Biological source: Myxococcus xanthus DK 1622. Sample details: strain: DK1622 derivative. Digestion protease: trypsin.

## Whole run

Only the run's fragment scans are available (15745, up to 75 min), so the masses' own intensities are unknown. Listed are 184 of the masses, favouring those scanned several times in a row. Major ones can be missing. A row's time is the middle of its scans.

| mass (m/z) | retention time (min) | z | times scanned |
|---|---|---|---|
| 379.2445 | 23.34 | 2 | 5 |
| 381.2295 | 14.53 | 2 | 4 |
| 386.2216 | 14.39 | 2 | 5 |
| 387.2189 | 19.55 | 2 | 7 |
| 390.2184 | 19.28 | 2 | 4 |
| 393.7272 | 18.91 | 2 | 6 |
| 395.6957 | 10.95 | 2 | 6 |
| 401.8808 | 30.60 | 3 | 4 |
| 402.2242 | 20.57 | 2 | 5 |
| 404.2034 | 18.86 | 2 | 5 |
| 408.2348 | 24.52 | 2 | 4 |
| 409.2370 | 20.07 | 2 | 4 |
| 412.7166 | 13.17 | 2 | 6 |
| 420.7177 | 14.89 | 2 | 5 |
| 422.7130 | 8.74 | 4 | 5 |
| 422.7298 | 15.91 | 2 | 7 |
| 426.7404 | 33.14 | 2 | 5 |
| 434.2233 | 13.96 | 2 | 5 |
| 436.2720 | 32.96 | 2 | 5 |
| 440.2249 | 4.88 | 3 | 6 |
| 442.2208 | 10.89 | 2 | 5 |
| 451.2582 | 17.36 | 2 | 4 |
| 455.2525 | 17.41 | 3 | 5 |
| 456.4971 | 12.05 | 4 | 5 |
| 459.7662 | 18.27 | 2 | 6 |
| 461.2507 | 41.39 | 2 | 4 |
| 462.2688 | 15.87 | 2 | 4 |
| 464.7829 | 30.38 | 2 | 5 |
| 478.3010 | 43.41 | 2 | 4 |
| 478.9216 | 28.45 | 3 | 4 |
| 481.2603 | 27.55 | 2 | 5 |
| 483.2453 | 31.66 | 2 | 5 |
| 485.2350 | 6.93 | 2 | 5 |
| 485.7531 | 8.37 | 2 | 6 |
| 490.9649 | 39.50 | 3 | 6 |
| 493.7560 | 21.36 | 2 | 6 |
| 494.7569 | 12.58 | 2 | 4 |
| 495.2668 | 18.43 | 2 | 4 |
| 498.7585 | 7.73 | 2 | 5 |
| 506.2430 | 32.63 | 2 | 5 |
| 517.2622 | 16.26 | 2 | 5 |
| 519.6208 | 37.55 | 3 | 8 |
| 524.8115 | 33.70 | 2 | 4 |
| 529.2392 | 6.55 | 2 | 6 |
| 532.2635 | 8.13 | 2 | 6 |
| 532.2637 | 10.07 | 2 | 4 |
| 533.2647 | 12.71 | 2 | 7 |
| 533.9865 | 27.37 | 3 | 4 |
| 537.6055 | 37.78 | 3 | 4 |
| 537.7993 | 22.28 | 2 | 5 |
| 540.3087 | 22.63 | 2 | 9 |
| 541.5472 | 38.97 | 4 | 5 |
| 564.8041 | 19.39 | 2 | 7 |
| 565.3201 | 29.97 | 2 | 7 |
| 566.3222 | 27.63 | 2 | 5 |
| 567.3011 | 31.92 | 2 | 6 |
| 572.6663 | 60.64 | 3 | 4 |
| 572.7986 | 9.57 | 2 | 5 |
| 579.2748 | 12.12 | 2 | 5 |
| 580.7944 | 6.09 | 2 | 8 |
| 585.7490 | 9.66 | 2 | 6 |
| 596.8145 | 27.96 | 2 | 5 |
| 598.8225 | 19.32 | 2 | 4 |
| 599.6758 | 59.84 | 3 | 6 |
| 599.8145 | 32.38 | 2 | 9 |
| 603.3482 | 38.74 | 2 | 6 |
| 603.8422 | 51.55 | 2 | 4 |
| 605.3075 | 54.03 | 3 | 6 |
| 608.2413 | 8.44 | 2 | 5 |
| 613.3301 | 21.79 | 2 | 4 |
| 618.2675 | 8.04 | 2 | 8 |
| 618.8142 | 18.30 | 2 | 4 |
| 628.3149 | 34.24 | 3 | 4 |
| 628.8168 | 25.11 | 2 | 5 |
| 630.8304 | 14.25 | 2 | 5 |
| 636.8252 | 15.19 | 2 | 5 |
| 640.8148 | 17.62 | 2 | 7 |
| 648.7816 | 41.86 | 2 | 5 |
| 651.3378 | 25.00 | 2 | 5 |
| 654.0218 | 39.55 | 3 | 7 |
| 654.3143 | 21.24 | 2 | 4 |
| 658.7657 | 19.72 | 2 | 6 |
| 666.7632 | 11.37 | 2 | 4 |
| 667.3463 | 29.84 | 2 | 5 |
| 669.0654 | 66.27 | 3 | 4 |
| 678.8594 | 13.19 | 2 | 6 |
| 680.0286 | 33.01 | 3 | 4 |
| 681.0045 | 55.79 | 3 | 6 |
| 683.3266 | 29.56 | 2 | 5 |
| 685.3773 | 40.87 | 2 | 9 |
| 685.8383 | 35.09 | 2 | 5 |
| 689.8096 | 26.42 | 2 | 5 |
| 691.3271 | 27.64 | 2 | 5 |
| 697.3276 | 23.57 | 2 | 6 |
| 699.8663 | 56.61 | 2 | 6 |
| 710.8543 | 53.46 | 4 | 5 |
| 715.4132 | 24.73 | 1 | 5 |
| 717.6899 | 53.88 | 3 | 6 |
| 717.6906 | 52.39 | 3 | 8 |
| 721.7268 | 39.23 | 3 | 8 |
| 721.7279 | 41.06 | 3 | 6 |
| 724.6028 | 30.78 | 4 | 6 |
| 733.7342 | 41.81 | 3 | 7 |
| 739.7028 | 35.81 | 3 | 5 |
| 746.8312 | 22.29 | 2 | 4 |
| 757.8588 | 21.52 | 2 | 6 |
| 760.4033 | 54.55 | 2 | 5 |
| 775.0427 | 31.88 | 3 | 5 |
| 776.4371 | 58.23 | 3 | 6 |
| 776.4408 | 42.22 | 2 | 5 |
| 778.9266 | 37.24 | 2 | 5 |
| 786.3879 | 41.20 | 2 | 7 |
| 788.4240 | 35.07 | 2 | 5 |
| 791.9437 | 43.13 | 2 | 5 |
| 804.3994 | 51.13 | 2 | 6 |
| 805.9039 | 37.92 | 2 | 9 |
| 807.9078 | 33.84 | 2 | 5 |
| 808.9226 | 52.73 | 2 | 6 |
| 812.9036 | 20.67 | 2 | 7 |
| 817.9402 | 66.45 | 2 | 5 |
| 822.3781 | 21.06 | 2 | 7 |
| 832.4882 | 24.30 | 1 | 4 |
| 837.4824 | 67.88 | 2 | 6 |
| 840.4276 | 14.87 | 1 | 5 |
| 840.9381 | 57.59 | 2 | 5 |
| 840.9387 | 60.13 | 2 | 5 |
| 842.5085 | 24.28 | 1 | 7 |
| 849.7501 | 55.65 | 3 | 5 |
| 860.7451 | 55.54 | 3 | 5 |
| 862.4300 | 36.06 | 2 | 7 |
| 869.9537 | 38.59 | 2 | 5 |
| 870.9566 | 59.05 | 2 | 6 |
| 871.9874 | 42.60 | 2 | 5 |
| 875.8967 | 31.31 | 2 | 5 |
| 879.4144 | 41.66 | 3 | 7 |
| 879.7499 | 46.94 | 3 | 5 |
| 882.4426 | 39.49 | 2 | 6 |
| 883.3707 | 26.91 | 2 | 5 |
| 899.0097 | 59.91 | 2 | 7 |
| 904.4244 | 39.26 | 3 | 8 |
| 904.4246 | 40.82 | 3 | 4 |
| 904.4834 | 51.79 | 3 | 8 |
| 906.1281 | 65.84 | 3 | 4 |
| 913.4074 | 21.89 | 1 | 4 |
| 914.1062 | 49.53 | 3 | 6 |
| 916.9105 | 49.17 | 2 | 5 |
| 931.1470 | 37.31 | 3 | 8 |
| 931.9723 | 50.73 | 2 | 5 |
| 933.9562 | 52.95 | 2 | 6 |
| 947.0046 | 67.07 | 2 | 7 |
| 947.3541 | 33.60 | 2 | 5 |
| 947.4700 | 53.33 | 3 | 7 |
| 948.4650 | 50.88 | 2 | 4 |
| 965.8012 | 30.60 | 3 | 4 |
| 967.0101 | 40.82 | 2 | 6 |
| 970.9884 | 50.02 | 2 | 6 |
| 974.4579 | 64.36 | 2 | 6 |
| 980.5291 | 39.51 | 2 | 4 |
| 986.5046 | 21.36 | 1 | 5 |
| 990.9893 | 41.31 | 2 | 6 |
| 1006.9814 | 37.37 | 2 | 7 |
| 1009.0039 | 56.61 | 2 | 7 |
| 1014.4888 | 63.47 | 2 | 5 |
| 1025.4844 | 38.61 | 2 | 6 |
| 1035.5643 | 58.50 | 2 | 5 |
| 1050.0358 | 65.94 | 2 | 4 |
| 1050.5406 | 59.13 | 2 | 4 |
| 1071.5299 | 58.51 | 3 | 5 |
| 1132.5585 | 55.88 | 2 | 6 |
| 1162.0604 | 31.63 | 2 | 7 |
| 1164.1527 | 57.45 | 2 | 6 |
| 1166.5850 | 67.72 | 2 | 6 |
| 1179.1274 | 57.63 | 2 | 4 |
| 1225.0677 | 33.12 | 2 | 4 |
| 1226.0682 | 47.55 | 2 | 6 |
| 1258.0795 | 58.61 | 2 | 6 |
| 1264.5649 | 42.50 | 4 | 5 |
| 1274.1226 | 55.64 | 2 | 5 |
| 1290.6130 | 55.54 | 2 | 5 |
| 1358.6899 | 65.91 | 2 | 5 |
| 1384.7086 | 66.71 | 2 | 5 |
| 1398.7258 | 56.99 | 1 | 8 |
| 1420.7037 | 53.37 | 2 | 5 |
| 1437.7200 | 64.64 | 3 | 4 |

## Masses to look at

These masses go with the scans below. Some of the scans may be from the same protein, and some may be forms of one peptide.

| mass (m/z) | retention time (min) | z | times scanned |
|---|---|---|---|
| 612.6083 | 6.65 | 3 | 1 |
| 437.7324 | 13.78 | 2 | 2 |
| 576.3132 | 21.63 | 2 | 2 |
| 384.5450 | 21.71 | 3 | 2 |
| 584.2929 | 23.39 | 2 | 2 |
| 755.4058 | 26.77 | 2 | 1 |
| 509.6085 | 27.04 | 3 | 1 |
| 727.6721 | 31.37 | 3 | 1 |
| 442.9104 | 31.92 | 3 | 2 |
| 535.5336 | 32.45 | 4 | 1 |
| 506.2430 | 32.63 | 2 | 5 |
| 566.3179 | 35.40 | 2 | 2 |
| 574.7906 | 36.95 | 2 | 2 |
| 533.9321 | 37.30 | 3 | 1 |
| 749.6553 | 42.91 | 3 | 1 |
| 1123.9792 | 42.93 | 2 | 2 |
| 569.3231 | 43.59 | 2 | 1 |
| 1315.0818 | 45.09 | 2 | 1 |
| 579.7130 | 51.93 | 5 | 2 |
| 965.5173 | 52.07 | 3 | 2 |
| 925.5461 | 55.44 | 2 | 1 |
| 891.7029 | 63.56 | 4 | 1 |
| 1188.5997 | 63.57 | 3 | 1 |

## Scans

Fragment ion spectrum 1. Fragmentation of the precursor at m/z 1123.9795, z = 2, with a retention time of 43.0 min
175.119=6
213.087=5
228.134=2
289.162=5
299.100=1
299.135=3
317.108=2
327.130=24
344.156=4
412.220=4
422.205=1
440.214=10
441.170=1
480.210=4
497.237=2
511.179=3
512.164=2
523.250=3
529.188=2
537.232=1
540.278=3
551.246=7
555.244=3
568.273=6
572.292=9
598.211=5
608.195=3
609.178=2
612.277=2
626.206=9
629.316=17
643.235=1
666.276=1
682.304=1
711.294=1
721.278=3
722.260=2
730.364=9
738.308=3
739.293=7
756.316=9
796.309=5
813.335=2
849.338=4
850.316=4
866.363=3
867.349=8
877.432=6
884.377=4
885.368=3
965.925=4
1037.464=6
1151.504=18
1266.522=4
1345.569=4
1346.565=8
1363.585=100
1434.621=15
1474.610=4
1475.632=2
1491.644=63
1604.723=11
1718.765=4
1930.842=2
Interpreted peaks:
- y1 +R, 175.119
- y2 +N, 289.162
- y4 +PW, 572.292
- y5 +G, 629.316
- y6 +T, 730.364
- y7 +F, 877.432
- y8 +C(cam), 1037.464
- y9 +N, 1151.504
- y10 +D, 1266.522
- y11 +P, 1363.585
- y11 2+, 682.304
- y12 +A, 1434.621
- y13 +G, 1491.644
- y14 +L, 1604.723
- y15 +N, 1718.765
- y17 +PD, 1930.842
- y17 2+, 965.925
- b3 +DSN, 317.108
- b5 +PD, 529.188
- b6 +N, 643.235
- b7 +L, 756.316
- b8 +G, 813.335
- b9 +A, 884.377
- y11-H2O, 1345.569
- y11-NH3, 1346.565
- y13-NH3, 1474.610
- b3-H2O, 299.100
- b5-H2O, 511.179
- b5-NH3, 512.164
- b6-NH3, 626.206
- b7-H2O, 738.308
- b7-NH3, 739.293
- b8-NH3, 796.309
- b9-H2O, 866.363
- b9-NH3, 867.349
- int PD, 213.087
- int NL, 228.134
- int SNP, 299.135
- int NPD, 327.130
- int PDNL, 440.214
- int NPDN, 441.170
- int PDNLG, 497.237
- int PDNLGA, 568.273
Top candidate: DSNPDNLGAPDNC(cam)FTGPWNR
Confidence in the match: near certain
Source protein: Porin (MXAN_3553, Q1D6H7)

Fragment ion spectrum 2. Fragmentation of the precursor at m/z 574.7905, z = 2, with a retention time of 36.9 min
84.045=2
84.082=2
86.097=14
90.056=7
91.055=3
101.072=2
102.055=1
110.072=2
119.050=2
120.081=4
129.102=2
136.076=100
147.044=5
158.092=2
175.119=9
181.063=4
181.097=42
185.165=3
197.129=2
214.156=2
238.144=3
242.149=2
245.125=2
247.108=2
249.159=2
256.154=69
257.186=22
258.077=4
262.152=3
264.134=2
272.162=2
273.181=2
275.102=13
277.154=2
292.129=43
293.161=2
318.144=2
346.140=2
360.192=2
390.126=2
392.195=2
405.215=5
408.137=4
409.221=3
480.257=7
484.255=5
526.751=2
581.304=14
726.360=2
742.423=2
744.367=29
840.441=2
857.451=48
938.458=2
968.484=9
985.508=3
Interpreted peaks:
- y1 +R, 175.119
- y2 +S, 262.152
- y3 +F, 409.221
- y4 +A, 480.257
- y5 +T, 581.304
- y6 +Y, 744.367
- y7 +L, 857.451
- y8 +Q, 985.508
- b2 +YQ, 292.129
- b3 +L, 405.215
- y1-NH3, 158.092
- y2-NH3, 245.125
- y3-NH3, 392.195
- y6-H2O, 726.360
- y8-NH3, 968.484
- y8-H2O 2+, 484.255
- b2-NH3, 275.102
- a2, 264.134
- int QL-CO, 214.156
- int QL, 242.149
- int LY-CO, 249.159
- int LY, 277.154
- immonium Q-NH3, 84.045
- immonium L/I, 86.097
- immonium Q, 101.072
- immonium F, 120.081
- immonium Y, 136.076
Top candidate: YQLYTAFSR
Confidence in the match: near certain
Source protein: Porin (MXAN_3553, Q1D6H7)

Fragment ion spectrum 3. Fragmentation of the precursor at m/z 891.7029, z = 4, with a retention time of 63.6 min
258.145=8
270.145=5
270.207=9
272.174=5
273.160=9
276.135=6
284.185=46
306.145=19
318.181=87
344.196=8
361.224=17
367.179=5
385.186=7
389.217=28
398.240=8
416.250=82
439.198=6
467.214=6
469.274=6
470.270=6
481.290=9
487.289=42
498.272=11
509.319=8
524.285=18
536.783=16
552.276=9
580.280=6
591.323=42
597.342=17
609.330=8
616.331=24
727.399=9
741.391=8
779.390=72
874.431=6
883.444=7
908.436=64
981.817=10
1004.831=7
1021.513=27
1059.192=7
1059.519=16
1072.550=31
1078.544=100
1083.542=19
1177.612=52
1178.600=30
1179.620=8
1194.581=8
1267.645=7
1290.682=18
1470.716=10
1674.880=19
Interpreted peaks:
- y4, 416.250
- y5 +A, 487.289
- y6 +E, 616.331
- y7 +Y, 779.390
- y8 +E, 908.436
- y9 +L, 1021.513
- y10 +G, 1078.544
- y11 +V, 1177.612
- y12 +I, 1290.682
- y15 +PTW, 1674.880
- y26 3+, 1004.831
- y27 3+ +Y, 1059.192
- b3 +FGL, 318.181
- b4 +A, 389.217
- b5 +Y, 552.276
- y4-H2O, 398.240
- y5-H2O, 469.274
- y5-NH3, 470.270
- y21-NH3 2+, 1194.581
- a4, 361.224
- a5, 524.285
- int EK, 258.145
- int APT, 270.145
- int AYA, 306.145
- int PTW, 385.186
- int PTWI, 498.272
- int PTWIV, 597.342
- y27 3+ 13C, 1059.519
Top candidate: FGLAYAFFNQEKDETKPTWIVGLEYEAPTAK
Confidence in the match: very likely
Source protein: Porin (MXAN_3553, Q1D6H7)

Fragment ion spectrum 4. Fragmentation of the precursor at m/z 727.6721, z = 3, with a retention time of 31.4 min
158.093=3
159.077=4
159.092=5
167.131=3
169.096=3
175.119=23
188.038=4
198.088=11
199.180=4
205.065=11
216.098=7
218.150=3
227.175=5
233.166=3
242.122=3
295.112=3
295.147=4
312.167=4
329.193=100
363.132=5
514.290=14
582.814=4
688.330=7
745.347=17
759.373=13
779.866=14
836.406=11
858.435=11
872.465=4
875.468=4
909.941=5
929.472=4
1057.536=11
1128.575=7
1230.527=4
Interpreted peaks:
- y1 +R, 175.119
- y3 +PG, 329.193
- y7, 745.347
- y8 +L, 858.435
- y9 +A, 929.472
- y14 2+, 779.866
- y15 2+ +L, 836.406
- y16 2+ +F, 909.941
- b2 +AS, 159.077
- b3 +G, 216.098
- b4 +M(ox), 363.132
- y1-NH3, 158.093
- y3-NH3, 312.167
- b3-H2O, 198.088
- int GM(ox), 205.065
- int M(ox)F, 295.112
Top candidate: ASGM(ox)FLYNTNHALTAEDPGR
Confidence in the match: near certain
Source protein: Porin (MXAN_3553, Q1D6H7)

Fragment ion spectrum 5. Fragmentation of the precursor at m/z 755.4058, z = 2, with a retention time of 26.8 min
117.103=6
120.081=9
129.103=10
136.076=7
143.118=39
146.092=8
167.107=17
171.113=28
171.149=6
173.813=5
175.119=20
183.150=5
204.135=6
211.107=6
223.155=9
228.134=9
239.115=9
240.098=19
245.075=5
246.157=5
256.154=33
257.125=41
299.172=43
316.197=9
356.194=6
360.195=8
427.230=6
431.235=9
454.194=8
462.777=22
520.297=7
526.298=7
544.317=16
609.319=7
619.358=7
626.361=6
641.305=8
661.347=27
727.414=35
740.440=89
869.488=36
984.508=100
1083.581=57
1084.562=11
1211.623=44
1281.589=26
Interpreted peaks:
- y1 +R, 175.119
- y2 +A, 246.157
- y3 +N, 360.195
- y4 +A, 431.235
- y5 +L, 544.317
- y7 +PV, 740.440
- y8 +E, 869.488
- y9 +D, 984.508
- y10 +V, 1083.581
- y11 +Q, 1211.623
- b2 +AV, 171.113
- b3 +Q, 299.172
- b4 +Q, 427.230
- b5 +V, 526.298
- y6-NH3, 626.361
- y12-H2O 2+, 661.347
- a2, 143.118
- int VQ, 228.134
- int DE, 245.075
- int QQ, 257.125
- int VQQ, 356.194
Top candidate: AVQQVDEPVLANAR
Confidence in the match: near certain
Source protein: Xylulokinase (MXAN_2879, Q1D8D3)

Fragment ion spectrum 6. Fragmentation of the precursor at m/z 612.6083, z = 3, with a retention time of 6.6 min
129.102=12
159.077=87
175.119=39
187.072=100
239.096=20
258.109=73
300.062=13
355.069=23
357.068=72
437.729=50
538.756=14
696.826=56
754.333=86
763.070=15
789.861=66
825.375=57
Interpreted peaks:
- y1 +R, 175.119
- y8 2+, 437.729
- y10 2+ +SD, 538.756
- y13 2+ +TTN, 696.826
- y14 2+ +D, 754.333
- y15 2+ +A, 789.861
- y16 2+ +A, 825.375
- b2 +DA, 187.072
- b3 +A, 258.109
- a2, 159.077
Top candidate: DAAADTTNSDSRGNIGDR
Confidence in the match: very likely
Source protein: Porin (MXAN_3553, Q1D6H7)

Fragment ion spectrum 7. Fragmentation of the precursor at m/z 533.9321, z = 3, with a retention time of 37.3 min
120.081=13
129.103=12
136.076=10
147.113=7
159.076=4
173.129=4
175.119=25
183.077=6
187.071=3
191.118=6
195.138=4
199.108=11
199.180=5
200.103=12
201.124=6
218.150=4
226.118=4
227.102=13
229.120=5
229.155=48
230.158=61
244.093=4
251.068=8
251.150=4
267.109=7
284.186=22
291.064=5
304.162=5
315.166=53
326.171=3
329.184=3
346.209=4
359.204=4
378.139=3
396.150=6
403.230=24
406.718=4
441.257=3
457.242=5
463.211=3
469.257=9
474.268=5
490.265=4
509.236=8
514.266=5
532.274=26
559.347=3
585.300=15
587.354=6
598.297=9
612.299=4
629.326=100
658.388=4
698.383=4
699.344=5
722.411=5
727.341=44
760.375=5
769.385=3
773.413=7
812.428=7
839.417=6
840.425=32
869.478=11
Interpreted peaks:
- y1 +R, 175.119
- y2 +E, 304.162
- y3 +V, 403.230
- y4 +E, 532.274
- y5 +P, 629.326
- y5 2+, 315.166
- b4, 469.257
- b5 +E, 598.297
- b6 +E, 727.341
- b7 +L, 840.425
- y4-H2O, 514.266
- y5-NH3, 612.299
- a2, 191.118
- a6, 699.344
- a7, 812.428
- int PE-CO, 199.108
- int EV-CO, 201.124
- int PE, 227.102
- int EV, 229.120
- int IH, 251.150
- int HE, 267.109
- int PEV, 326.171
- int HEE-H2O, 378.139
- int HEE, 396.150
- int IHEE, 509.236
- immonium F, 120.081
Top candidate: AFIHEELMPEVER
Confidence in the match: near certain
Source protein: Esterase (MXAN_6056, Q1CZI2)
Likely also present: NKLNDLEDALQQAK [z=3] - y1 147.113, y2 218.150, y3 346.209, y4 474.268, b5 585.300, y5 587.354, y6 658.388, b6 698.383, y7 773.413

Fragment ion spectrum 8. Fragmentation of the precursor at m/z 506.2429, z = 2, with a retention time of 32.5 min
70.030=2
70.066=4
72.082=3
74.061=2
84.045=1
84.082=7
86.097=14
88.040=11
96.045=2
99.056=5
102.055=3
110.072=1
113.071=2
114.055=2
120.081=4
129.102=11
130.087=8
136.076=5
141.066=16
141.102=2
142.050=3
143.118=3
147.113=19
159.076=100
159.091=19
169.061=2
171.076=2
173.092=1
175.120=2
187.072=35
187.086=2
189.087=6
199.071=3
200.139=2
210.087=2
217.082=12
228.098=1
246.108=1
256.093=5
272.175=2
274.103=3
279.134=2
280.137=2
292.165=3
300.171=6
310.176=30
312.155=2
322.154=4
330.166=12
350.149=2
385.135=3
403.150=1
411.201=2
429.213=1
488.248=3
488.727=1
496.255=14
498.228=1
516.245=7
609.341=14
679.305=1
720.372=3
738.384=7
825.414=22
Interpreted peaks:
- y1 +K, 147.113
- y2 +Y, 310.176
- y3 +W, 496.255
- y4 +L, 609.341
- y5 +E, 738.384
- y6 +S, 825.414
- b2 +DA, 187.072
- b3 +S, 274.103
- b4 +E, 403.150
- y1-H2O, 129.102
- y1-NH3, 130.087
- y2-H2O, 292.165
- y5-H2O, 720.372
- b2-H2O, 169.061
- b3-H2O, 256.093
- b4-H2O, 385.135
- a1, 88.040
- a2, 159.076
- a3, 246.108
- int SE-CO, 189.087
- int SE-H2O, 199.071
- int SE, 217.082
- int LW-CO, 272.175
- int LW, 300.171
- int SEL-H2O, 312.155
- int WY-CO, 322.154
- int SEL, 330.166
- int WY, 350.149
- int ELW-H2O, 411.201
- int ELW, 429.213
- int SELW, 516.245
- immonium E-H2O, 84.045
- immonium K-NH3, 84.082
- immonium L/I, 86.097
- immonium E, 102.055
- immonium Y, 136.076
- immonium W, 159.091
Top candidate: DASELWYK
Confidence in the match: near certain
Source protein: Porin (MXAN_3553, Q1D6H7)

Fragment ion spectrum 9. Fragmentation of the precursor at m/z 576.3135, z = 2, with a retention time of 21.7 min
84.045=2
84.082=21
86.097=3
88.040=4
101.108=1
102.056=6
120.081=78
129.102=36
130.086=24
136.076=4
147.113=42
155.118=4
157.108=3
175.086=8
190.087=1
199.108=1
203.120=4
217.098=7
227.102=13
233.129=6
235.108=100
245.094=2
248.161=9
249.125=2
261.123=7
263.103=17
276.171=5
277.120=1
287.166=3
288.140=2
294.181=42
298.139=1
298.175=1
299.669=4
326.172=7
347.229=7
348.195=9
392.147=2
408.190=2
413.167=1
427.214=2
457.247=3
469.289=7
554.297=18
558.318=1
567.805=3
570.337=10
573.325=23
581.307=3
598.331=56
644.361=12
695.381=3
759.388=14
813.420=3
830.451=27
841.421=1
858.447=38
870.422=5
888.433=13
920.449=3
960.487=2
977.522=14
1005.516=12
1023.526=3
Interpreted peaks:
- y1 +K, 147.113
- y2 +F, 294.181
- y3 +Y, 457.247
- y4 +P, 554.297
- b5, 469.289
- b6 +E, 598.331
- b6 2+, 299.669
- b7 +P, 695.381
- b7 2+, 348.195
- b8 +Y, 858.447
- b9 +F, 1005.516
- y1-H2O, 129.102
- y1-NH3, 130.086
- y2-H2O, 276.171
- b6-NH3, 581.307
- b8-NH3, 841.421
- a6, 570.337
- a8, 830.451
- a9, 977.522
- prec-NH3 2+, 567.805
- int EP-CO, 199.108
- int EP, 227.102
- int PY-CO, 233.129
- int PY, 261.123
- int AEP, 298.139
- int PYF, 408.190
- immonium E-H2O, 84.045
- immonium K-NH3, 84.082
- immonium L/I, 86.097
- immonium K, 101.108
- immonium E, 102.056
- immonium F, 120.081
- immonium Y, 136.076
Top candidate: RIGAAEPYFK
Confidence in the match: near certain
Source protein: Porin (MXAN_3553, Q1D6H7)

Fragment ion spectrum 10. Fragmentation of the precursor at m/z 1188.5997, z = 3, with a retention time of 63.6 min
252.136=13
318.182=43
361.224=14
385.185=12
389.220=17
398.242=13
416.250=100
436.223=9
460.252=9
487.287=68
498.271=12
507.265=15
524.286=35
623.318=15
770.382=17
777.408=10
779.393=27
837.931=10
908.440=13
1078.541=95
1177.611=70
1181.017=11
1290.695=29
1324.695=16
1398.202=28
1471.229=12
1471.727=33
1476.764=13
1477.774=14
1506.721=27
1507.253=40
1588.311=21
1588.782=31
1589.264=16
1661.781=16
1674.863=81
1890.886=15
The same neutral mass as scan 3, in a different charge state and at about the same time. Recurring here: scan 3's y4, y5, y7, y8, y10, y11, y12 and y15.
Interpreted peaks:
- y4, 416.250
- y5 +A, 487.287
- y7 +YE, 779.393
- y8 +E, 908.440
- y10 +GL, 1078.541
- y11 +V, 1177.611
- y12 +I, 1290.695
- y13 +W, 1476.764
- y15 +PT, 1674.863
- y15 2+, 837.931
- y25 2+, 1471.229
- y27 2+ +YA, 1588.311
- b3 +FGL, 318.182
- b4 +A, 389.220
- b6 +YA, 623.318
- b7 +F, 770.382
- y4-H2O, 398.242
- a4, 361.224
- int PTW, 385.185
- int PTWI, 498.271
- y25 2+ 13C, 1471.727
- y13 13C, 1477.774
Top candidate: FGLAYAFFNQEKDETKPTWIVGLEYEAPTAK
Confidence in the match: very likely
Source protein: Porin (MXAN_3553, Q1D6H7)

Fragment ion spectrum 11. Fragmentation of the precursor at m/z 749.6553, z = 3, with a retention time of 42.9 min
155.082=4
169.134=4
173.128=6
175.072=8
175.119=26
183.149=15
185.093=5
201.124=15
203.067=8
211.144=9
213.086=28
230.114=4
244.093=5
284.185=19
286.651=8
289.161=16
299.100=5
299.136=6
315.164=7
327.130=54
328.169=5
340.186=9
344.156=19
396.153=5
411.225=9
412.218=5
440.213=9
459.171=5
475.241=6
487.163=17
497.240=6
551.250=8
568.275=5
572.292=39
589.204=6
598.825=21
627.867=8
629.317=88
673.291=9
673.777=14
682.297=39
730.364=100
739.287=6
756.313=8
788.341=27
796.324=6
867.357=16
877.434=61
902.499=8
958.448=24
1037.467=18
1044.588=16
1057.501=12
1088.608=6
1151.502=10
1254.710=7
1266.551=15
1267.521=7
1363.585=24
Same neutral mass as scan 1, in a different charge state and at about the same time. Recurring here: scan 1's y4, y5, y6, y7, y8, y9, y11 and y11 2+.
Interpreted peaks:
- y1 +R, 175.119
- y2 +N, 289.161
- y3 +W, 475.241
- y4 +P, 572.292
- y4 2+, 286.651
- y5 +G, 629.317
- y5 2+, 315.164
- y6 +T, 730.364
- y7 +F, 877.434
- y8 +C(cam), 1037.467
- y9 +N, 1151.502
- y11 +PD, 1363.585
- y11 2+, 682.297
- b2 +DS, 203.067
- b7, 756.313
- y11-H2O 2+, 673.291
- y11-NH3 2+, 673.777
- b3-H2O, 299.100
- b4-H2O, 396.153
- b7-NH3, 739.287
- b9-NH3, 867.357
- a2, 175.072
- int GP, 155.082
- int PD-CO, 185.093
- int PD, 213.086
- int SNP, 299.136
- int NPD, 327.130
- int PDNL, 440.213
- int PDNC(cam), 487.163
- int PDNLG, 497.240
- int PDNLGA, 568.275
Top candidate: DSNPDNLGAPDNC(cam)FTGPWNR
Confidence in the match: near certain
Source protein: Porin (MXAN_3553, Q1D6H7)

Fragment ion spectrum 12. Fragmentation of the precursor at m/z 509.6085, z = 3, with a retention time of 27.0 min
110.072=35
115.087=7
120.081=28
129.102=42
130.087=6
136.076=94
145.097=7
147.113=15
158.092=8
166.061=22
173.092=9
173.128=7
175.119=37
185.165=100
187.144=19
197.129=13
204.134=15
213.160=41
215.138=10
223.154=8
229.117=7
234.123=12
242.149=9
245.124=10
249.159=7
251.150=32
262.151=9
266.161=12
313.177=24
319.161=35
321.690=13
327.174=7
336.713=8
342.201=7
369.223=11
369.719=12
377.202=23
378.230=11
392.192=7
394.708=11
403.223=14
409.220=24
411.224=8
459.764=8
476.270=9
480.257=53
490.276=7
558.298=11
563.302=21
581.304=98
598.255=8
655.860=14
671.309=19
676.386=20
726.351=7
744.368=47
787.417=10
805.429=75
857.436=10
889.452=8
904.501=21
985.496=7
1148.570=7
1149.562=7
Relative to scan 2, the neutral mass is about 378.24 Da heavier. Recurring here: scan 2's y1, y2, y3, y4, y5 and y6.
Interpreted peaks:
- y1 +R, 175.119
- y2 +S, 262.151
- y3 +F, 409.220
- y4 +A, 480.257
- y5 +T, 581.304
- y6 +Y, 744.368
- y9 +YQL, 1148.570
- b2 +IH, 251.150
- y1-NH3, 158.092
- y2-NH3, 245.124
- y3-NH3, 392.192
- y6-H2O, 726.351
- b5-NH3 2+, 327.174
- a2, 223.154
- int TA-CO, 145.097
- int TA, 173.092
- int QL, 242.149
- int HK, 266.161
- immonium H, 110.072
- immonium F, 120.081
- immonium Y, 136.076
Top candidate: IHKYQLYTAFSR
Confidence in the match: near certain
Source protein: Porin (MXAN_3553, Q1D6H7)

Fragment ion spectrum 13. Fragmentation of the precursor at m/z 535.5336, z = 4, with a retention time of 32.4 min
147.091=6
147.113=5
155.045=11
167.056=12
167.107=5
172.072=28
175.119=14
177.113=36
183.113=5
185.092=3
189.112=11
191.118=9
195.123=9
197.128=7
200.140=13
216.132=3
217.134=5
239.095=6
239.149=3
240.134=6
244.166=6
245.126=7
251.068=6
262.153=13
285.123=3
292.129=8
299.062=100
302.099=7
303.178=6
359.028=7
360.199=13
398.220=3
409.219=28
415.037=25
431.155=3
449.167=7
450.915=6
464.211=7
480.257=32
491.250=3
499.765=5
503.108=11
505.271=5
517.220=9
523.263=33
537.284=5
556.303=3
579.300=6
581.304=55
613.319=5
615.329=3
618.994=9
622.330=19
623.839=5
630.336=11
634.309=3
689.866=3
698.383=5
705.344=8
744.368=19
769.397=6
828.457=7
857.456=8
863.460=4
Against scan 12, this peptide measures about 612.30 Da heavier. Shared peaks include scan 12's y1, y2, y3, y4, y5 and y6. Shifted by that mass: that scan's b2 to 863.460 (b8 here).
Interpreted peaks:
- y1 +R, 175.119
- y2 +S, 262.153
- y3 +F, 409.219
- y4 +A, 480.257
- y5 +T, 581.304
- y6 +Y, 744.368
- y7 +L, 857.456
- y15 3+, 618.994
- b2 +GN, 172.072
- b8, 863.460
- b12 2+, 698.383
- y2-NH3, 245.126
- y10-NH3 2+, 630.336
- b2-NH3, 155.045
- b12-NH3 2+, 689.866
Top candidate: GNIGDRIHKYQLYTAFSR
Confidence in the match: near certain
Source protein: Porin (MXAN_3553, Q1D6H7)

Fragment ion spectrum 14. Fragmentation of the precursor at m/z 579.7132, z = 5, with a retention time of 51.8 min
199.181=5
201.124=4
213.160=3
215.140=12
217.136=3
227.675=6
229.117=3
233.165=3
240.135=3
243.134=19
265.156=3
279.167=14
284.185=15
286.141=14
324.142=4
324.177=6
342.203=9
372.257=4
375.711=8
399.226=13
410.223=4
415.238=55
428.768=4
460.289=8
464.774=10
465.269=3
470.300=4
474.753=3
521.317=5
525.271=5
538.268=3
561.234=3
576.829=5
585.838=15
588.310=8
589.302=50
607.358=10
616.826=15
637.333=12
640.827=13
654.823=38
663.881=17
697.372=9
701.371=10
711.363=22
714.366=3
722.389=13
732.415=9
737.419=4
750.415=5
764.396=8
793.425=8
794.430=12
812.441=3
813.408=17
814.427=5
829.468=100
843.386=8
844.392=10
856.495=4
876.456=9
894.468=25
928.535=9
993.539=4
Interpreted peaks:
- y6, 732.415
- y7 +P, 829.468
- y7 2+, 415.238
- y8 +V, 928.535
- y8 2+, 464.774
- y9 2+ +L, 521.317
- y10 2+ +E, 585.838
- y12 2+ +GV, 663.881
- y13 2+ +F, 737.419
- b5 2+, 265.156
- b7 +NA, 714.366
- b9 2+ +PH, 474.753
- b10 2+ +T, 525.271
- b12 2+ +AG, 589.302
- b13 2+ +M, 654.823
- b14 2+ +L, 711.363
- b16 2+ +FG, 813.408
- y2-NH3, 201.124
- y7-NH3, 812.441
- y10-H2O 2+, 576.829
- b2-H2O, 240.135
- b8-H2O, 793.425
- int LV, 213.160
- int EL-CO, 215.140
- int VE, 229.117
- int EL, 243.134
- int GVE, 286.141
- int VEL, 342.203
- int GVEL, 399.226
Top candidate: KETGINAPHTAGMLFGVELVPFNRPAK
Confidence in the match: near certain
Source protein: Porin (MXAN_3553, Q1D6H7)

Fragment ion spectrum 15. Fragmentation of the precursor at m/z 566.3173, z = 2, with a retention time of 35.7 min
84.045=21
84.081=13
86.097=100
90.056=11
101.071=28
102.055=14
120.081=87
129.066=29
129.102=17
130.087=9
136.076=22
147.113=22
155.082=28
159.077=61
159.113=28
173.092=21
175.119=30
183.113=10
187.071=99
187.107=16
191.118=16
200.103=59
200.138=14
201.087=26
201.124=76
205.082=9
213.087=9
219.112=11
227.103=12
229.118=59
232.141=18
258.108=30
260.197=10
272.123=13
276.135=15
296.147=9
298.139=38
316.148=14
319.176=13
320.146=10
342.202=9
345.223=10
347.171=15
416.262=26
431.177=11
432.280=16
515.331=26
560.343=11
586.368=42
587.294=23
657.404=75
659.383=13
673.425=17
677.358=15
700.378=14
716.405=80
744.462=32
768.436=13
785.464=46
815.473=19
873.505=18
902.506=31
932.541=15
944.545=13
Interpreted peaks:
- y1 +R, 175.119
- y2 +G, 232.141
- y3 +L, 345.223
- y4 +A, 416.262
- y5 +V, 515.331
- y6 +A, 586.368
- y7 +A, 657.404
- y8 +Q, 785.464
- b2 +GA, 129.066
- b3 +A, 200.103
- b4 +F, 347.171
- y8-NH3, 768.436
- a2, 101.071
- a4, 319.176
- immonium Q-NH3, 84.045
- immonium L/I, 86.097
- immonium F, 120.081
Top candidate: GAAFQAAVALGR
Confidence in the match: near certain
Source protein: Xylulokinase (MXAN_2879, Q1D8D3)

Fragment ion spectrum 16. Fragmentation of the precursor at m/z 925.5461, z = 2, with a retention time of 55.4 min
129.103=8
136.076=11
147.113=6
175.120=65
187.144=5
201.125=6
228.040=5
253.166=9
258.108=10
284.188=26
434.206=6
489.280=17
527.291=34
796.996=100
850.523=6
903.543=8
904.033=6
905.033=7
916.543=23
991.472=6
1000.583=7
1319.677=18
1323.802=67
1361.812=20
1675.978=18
Interpreted peaks:
- y1 +R, 175.120
- y4 +NTV, 489.280
- y9, 1000.583
- y12 +PLI, 1323.802
- y14 2+ +LR, 796.996
- b3 +AGE, 258.108
- b5 +LR, 527.291
- b8 +PLI, 850.523
- b13, 1361.812
- b16 +NTV, 1675.978
- prec-H2O 2+, 916.543
- int TV, 201.125
Top candidate: AGELRPLIIVGIENTVR
Confidence in the match: likely
Other candidates: AGELRPLILVGIENTVR (long shot)
Source protein: Esterase (MXAN_6056, Q1CZI2)

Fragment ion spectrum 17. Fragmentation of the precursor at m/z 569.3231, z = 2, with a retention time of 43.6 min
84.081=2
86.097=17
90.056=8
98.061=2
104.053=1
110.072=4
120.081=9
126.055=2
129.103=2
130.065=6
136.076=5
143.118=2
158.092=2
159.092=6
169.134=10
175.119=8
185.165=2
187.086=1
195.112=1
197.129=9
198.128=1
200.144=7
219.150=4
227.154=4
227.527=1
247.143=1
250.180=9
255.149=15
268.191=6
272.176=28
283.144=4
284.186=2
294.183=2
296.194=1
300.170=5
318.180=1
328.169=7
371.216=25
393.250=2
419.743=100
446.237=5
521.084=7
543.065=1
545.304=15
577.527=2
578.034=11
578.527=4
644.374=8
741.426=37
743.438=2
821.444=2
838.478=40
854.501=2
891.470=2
Interpreted peaks:
- y1 +R, 175.119
- y4 +AAE, 446.237
- y5 +V, 545.304
- y6 +V, 644.374
- y7 +P, 741.426
- y7 2+, 371.216
- y8 +P, 838.478
- y8 2+, 419.743
- b2 +WL, 300.170
- y1-NH3, 158.092
- a2, 272.176
- int PV-CO, 169.134
- int PP, 195.112
- int PV, 197.129
- int PPV, 294.183
- int PPVV, 393.250
- immonium L/I, 86.097
- immonium W, 159.092
Top candidate: WLPPVVAAER
Confidence in the match: near certain
Source protein: Esterase (MXAN_6056, Q1CZI2)

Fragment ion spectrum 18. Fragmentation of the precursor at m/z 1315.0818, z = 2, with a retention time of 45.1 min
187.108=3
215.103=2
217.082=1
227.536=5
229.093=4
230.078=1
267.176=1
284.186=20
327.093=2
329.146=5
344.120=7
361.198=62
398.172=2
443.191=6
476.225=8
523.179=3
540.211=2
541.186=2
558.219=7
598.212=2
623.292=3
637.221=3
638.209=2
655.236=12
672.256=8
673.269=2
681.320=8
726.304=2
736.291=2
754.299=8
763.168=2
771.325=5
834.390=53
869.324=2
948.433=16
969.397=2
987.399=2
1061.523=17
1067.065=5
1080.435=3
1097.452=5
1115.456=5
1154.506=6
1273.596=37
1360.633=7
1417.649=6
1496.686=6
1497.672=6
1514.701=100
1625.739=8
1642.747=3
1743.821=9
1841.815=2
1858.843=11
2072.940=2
Interpreted peaks:
- y2 +WR, 361.198
- y3 +D, 476.225
- y4 +F, 623.292
- y6 +PN, 834.390
- y7 +N, 948.433
- y8 +L, 1061.523
- y10 +PD, 1273.596
- y11 +S, 1360.633
- y12 +G, 1417.649
- y13 +P, 1514.701
- y14 +Q, 1642.747
- y15 +T, 1743.821
- y16 +D, 1858.843
- b2 +DV, 215.103
- b3 +N, 329.146
- b4 +N, 443.191
- b5 +D, 558.219
- b7 +GG, 672.256
- b8 +V, 771.325
- b10 +DT, 987.399
- b11 +Q, 1115.456
- y13-H2O, 1496.686
- y13-NH3, 1497.672
- y14-NH3, 1625.739
- y16-NH3, 1841.815
- b5-H2O, 540.211
- b5-NH3, 541.186
- b6-NH3, 598.212
- b7-NH3, 655.236
- b8-NH3, 754.299
- b9-NH3, 869.324
- b10-H2O, 969.397
- b11-H2O, 1097.452
- a2, 187.108
- int DT, 217.082
- int NN, 229.093
- int ND, 230.078
- int NND, 344.120
Top candidate: DVNNDGGVDTQPGSPDLNPNFDWR
Confidence in the match: near certain
Source protein: Porin (MXAN_3553, Q1D6H7)

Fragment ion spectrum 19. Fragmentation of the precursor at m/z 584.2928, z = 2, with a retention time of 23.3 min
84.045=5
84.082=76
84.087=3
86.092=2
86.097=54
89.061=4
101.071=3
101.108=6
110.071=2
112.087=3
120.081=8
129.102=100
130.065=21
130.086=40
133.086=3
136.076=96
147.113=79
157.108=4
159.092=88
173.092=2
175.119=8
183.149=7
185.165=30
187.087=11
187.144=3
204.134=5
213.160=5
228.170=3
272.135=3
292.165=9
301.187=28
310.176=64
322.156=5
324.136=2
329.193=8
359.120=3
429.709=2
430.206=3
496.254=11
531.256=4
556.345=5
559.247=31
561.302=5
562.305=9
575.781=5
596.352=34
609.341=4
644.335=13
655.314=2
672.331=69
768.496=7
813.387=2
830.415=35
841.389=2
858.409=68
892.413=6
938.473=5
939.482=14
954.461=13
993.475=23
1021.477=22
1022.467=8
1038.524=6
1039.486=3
Relative to scan 8, this peptide measures about 156.10 Da heavier. Recurring here: that scan's y1, y2, y3 and y4. Shifted by that mass: that scan's b3 to 430.206 (b4 here), b4 to 559.247 (b5 here).
Interpreted peaks:
- y1 +K, 147.113
- y2 +Y, 310.176
- y3 +W, 496.254
- y4 +L, 609.341
- b2 +RD, 272.135
- b4 +AS, 430.206
- b5 +E, 559.247
- b6 +L, 672.331
- b7 +W, 858.409
- b7 2+, 429.709
- b8 +Y, 1021.477
- y1-H2O, 129.102
- y1-NH3, 130.086
- y2-H2O, 292.165
- y8-H2O, 993.475
- b7-NH3, 841.389
- a5, 531.256
- a6, 644.335
- a7, 830.415
- prec-NH3 2+, 575.781
- immonium E-H2O, 84.045
- immonium K-NH3, 84.082
- immonium L/I, 86.097
- immonium K, 101.108
- immonium R-NH3, 112.087
- immonium Y, 136.076
- immonium W, 159.092
Top candidate: RDASELWYK
Confidence in the match: near certain
Source protein: Porin (MXAN_3553, Q1D6H7)

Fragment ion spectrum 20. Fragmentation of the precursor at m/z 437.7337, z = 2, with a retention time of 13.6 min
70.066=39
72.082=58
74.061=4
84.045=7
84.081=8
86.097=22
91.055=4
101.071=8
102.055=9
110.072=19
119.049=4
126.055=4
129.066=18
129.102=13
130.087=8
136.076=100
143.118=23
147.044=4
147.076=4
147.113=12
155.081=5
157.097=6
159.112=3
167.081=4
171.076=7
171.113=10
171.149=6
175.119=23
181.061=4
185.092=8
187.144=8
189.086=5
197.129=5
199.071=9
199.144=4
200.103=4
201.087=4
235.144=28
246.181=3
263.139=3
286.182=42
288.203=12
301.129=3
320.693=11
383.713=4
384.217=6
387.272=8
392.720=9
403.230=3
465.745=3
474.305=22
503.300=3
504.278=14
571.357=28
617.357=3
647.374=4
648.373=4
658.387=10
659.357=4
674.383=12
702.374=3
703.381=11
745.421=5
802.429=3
Interpreted peaks:
- y1 +R, 175.119
- y2 +L, 288.203
- y3 +V, 387.272
- y4 +S, 474.305
- y5 +P, 571.357
- y5 2+, 286.182
- y6 +S, 658.387
- y7 +S, 745.421
- y6-H2O 2+, 320.693
- b2-H2O, 199.071
- a1, 102.055
- a2, 189.086
- int SP-CO, 157.097
- int SP-H2O, 167.081
- int SP, 185.092
- immonium P, 70.066
- immonium V, 72.082
- immonium E-H2O, 84.045
- immonium L/I, 86.097
Top candidate: ESSPSVLR
Confidence in the match: near certain
Source protein: Esterase (MXAN_6056, Q1CZI2)

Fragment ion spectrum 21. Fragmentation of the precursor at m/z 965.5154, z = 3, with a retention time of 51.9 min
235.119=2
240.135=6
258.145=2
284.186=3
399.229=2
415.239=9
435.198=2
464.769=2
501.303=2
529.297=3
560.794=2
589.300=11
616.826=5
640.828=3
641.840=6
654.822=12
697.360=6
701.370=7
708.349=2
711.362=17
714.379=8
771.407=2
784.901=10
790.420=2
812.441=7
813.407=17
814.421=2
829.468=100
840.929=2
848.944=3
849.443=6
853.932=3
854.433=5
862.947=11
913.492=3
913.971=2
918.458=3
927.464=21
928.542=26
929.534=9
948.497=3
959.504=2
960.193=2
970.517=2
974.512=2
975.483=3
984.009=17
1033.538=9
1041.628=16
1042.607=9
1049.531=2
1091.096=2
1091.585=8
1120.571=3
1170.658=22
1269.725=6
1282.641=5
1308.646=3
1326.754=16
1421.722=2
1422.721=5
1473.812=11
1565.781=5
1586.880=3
Same neutral mass as scan 14, in a different charge state and at about the same time. Recurring here: that scan's b12 2+, b13 2+, b14 2+, b16 2+, y7, y7 2+, y8 and y8 2+.
Interpreted peaks:
- y7, 829.468
- y7 2+, 415.239
- y8 +V, 928.542
- y8 2+, 464.769
- y9 +L, 1041.628
- y10 +E, 1170.658
- y11 +V, 1269.725
- y12 +G, 1326.754
- y13 +F, 1473.812
- y14 +L, 1586.880
- y20 2+, 1091.096
- b2 +KE, 258.145
- b5 +TGI, 529.297
- b7 +NA, 714.379
- b9 +PH, 948.497
- b10 +T, 1049.531
- b11 +A, 1120.571
- b11 2+, 560.794
- b12 2+ +G, 589.300
- b13 +M, 1308.646
- b13 2+, 654.822
- b14 +L, 1421.722
- b14 2+, 711.362
- b15 2+ +F, 784.901
- b16 2+ +G, 813.407
- b17 2+ +V, 862.947
- b18 2+ +E, 927.464
- b19 2+ +L, 984.009
- b20 2+ +V, 1033.538
- y7-NH3, 812.441
- b2-H2O, 240.135
- b7-NH3, 697.360
- b17-H2O 2+, 853.932
- b17-NH3 2+, 854.433
- b18-H2O 2+, 918.458
- b19-NH3 2+, 975.483
- a5, 501.303
- prec-H2O 3+, 959.504
- int PH, 235.119
Top candidate: KETGINAPHTAGMLFGVELVPFNRPAK
Confidence in the match: near certain
Source protein: Porin (MXAN_3553, Q1D6H7)

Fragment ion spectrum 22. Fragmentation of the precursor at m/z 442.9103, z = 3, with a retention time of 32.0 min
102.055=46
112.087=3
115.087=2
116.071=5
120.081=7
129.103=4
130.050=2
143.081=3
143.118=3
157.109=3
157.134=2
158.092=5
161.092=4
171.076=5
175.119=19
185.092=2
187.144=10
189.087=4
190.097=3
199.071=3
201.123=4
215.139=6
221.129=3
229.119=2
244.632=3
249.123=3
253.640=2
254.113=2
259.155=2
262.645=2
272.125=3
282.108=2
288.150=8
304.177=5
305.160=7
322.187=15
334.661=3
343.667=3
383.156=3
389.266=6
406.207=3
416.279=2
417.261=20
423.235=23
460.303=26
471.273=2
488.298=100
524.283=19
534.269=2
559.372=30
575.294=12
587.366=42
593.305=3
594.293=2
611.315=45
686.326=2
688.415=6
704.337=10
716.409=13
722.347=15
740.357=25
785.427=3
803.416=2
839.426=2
Interpreted peaks:
- y1 +R, 175.119
- y2 +F, 322.187
- y3 +T, 423.235
- y4 +T, 524.283
- y4 2+, 262.645
- y5 +S, 611.315
- y6 +E, 740.357
- y7 +V, 839.426
- b2 +RF, 304.177
- b3 +L, 417.261
- b4 +A, 488.298
- b5 +V, 587.366
- b6 +E, 716.409
- y1-H2O, 157.109
- y1-NH3, 158.092
- y2-NH3, 305.160
- y3-NH3, 406.207
- y4-H2O 2+, 253.640
- y5-H2O, 593.305
- y5-NH3, 594.293
- y6-H2O, 722.347
- b4-NH3, 471.273
- b7-H2O, 785.427
- a3, 389.266
- a4, 460.303
- a5, 559.372
- a6, 688.415
- int ST-CO, 161.092
- int ST-H2O, 171.076
- int ST, 189.087
- int VE-CO, 201.123
- int TF-CO, 221.129
- int VE, 229.119
- int TF, 249.123
- immonium E, 102.055
- immonium R-NH3, 112.087
- immonium F, 120.081
Top candidate: RFLAVESTTFR
Confidence in the match: near certain
Source protein: Porin (MXAN_3553, Q1D6H7)

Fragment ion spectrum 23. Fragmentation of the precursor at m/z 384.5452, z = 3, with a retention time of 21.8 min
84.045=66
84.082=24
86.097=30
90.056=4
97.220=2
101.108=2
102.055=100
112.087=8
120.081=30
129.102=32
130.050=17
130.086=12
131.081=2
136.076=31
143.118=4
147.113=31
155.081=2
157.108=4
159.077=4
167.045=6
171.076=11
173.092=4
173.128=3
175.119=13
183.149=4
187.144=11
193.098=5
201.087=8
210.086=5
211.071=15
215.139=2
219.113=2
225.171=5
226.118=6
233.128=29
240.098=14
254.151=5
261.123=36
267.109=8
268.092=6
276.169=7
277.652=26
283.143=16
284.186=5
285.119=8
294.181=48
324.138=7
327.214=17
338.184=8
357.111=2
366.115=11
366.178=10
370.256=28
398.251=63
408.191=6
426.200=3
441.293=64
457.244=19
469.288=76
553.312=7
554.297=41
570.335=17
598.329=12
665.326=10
The same neutral mass as scan 9, at another charge and at about the same time. Shared peaks include that scan's b5, b6, y1, y2, y3 and y4.
Interpreted peaks:
- y1 +K, 147.113
- y2 +F, 294.181
- y3 +Y, 457.244
- y4 +P, 554.297
- y4 2+, 277.652
- b3 +RIG, 327.214
- b4 +A, 398.251
- b5 +A, 469.288
- b6 +E, 598.329
- y1-H2O, 129.102
- y1-NH3, 130.086
- y2-H2O, 276.169
- y5-H2O, 665.326
- a4, 370.256
- a5, 441.293
- a6, 570.335
- int PYF, 408.191
- immonium E-H2O, 84.045
- immonium K-NH3, 84.082
- immonium L/I, 86.097
- immonium K, 101.108
- immonium E, 102.055
- immonium R-NH3, 112.087
- immonium F, 120.081
- immonium Y, 136.076
Top candidate: RIGAAEPYFK
Confidence in the match: near certain
Source protein: Porin (MXAN_3553, Q1D6H7)

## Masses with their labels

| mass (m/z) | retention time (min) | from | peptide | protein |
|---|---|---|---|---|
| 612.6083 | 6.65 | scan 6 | DAAADTTNSDSRGNIGDR | Porin (Q1D6H7) |
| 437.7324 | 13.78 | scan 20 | ESSPSVLR | Esterase (Q1CZI2) |
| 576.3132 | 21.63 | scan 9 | RIGAAEPYFK | Porin (Q1D6H7) |
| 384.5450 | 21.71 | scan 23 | RIGAAEPYFK | Porin (Q1D6H7) |
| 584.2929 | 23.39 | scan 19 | RDASELWYK | Porin (Q1D6H7) |
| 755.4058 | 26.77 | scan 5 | AVQQVDEPVLANAR | Xylulokinase (Q1D8D3) |
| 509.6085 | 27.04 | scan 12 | IHKYQLYTAFSR | Porin (Q1D6H7) |
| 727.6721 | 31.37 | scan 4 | ASGM(ox)FLYNTNHALTAEDPGR | Porin (Q1D6H7) |
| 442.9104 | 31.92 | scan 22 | RFLAVESTTFR | Porin (Q1D6H7) |
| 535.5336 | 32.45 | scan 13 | GNIGDRIHKYQLYTAFSR | Porin (Q1D6H7) |
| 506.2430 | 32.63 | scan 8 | DASELWYK | Porin (Q1D6H7) |
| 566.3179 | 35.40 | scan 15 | GAAFQAAVALGR | Xylulokinase (Q1D8D3) |
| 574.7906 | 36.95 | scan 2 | YQLYTAFSR | Porin (Q1D6H7) |
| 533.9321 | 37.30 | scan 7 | AFIHEELMPEVER | Esterase (Q1CZI2) |
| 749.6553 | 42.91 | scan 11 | DSNPDNLGAPDNC(cam)FTGPWNR | Porin (Q1D6H7) |
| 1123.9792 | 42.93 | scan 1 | DSNPDNLGAPDNC(cam)FTGPWNR | Porin (Q1D6H7) |
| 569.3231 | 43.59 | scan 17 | WLPPVVAAER | Esterase (Q1CZI2) |
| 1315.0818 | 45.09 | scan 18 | DVNNDGGVDTQPGSPDLNPNFDWR | Porin (Q1D6H7) |
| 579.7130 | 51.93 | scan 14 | KETGINAPHTAGMLFGVELVPFNRPAK | Porin (Q1D6H7) |
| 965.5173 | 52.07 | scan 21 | KETGINAPHTAGMLFGVELVPFNRPAK | Porin (Q1D6H7) |
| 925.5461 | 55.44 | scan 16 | AGELRPLIIVGIENTVR (I or L uncertain) | Esterase (Q1CZI2) |
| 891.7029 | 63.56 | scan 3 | FGLAYAFFNQEKDETKPTWIVGLEYEAPTAK | Porin (Q1D6H7) |
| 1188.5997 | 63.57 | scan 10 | FGLAYAFFNQEKDETKPTWIVGLEYEAPTAK | Porin (Q1D6H7) |

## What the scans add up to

- Scans 1, 2, 3, 4, 6, 8, 9, 10, 11, 12, 13, 14, 18, 19, 21, 22 and 23: 13 peptides of Porin (MXAN_3553, Q1D6H7). These scans cover residues 69-77, 166-196, 199-238, 258-304, 362-405 and 412-422 of its 431 residues.
- Scans 5 and 15: 2 peptides of Xylulokinase (MXAN_2879, Q1D8D3). These scans cover residues 457-482 of its 535 residues.
- Scans 7, 16, 17 and 20: 4 peptides of Esterase (MXAN_6056, Q1CZI2). These scans cover residues 102-118, 146-158, 272-279 and 281-290 of its 292 residues.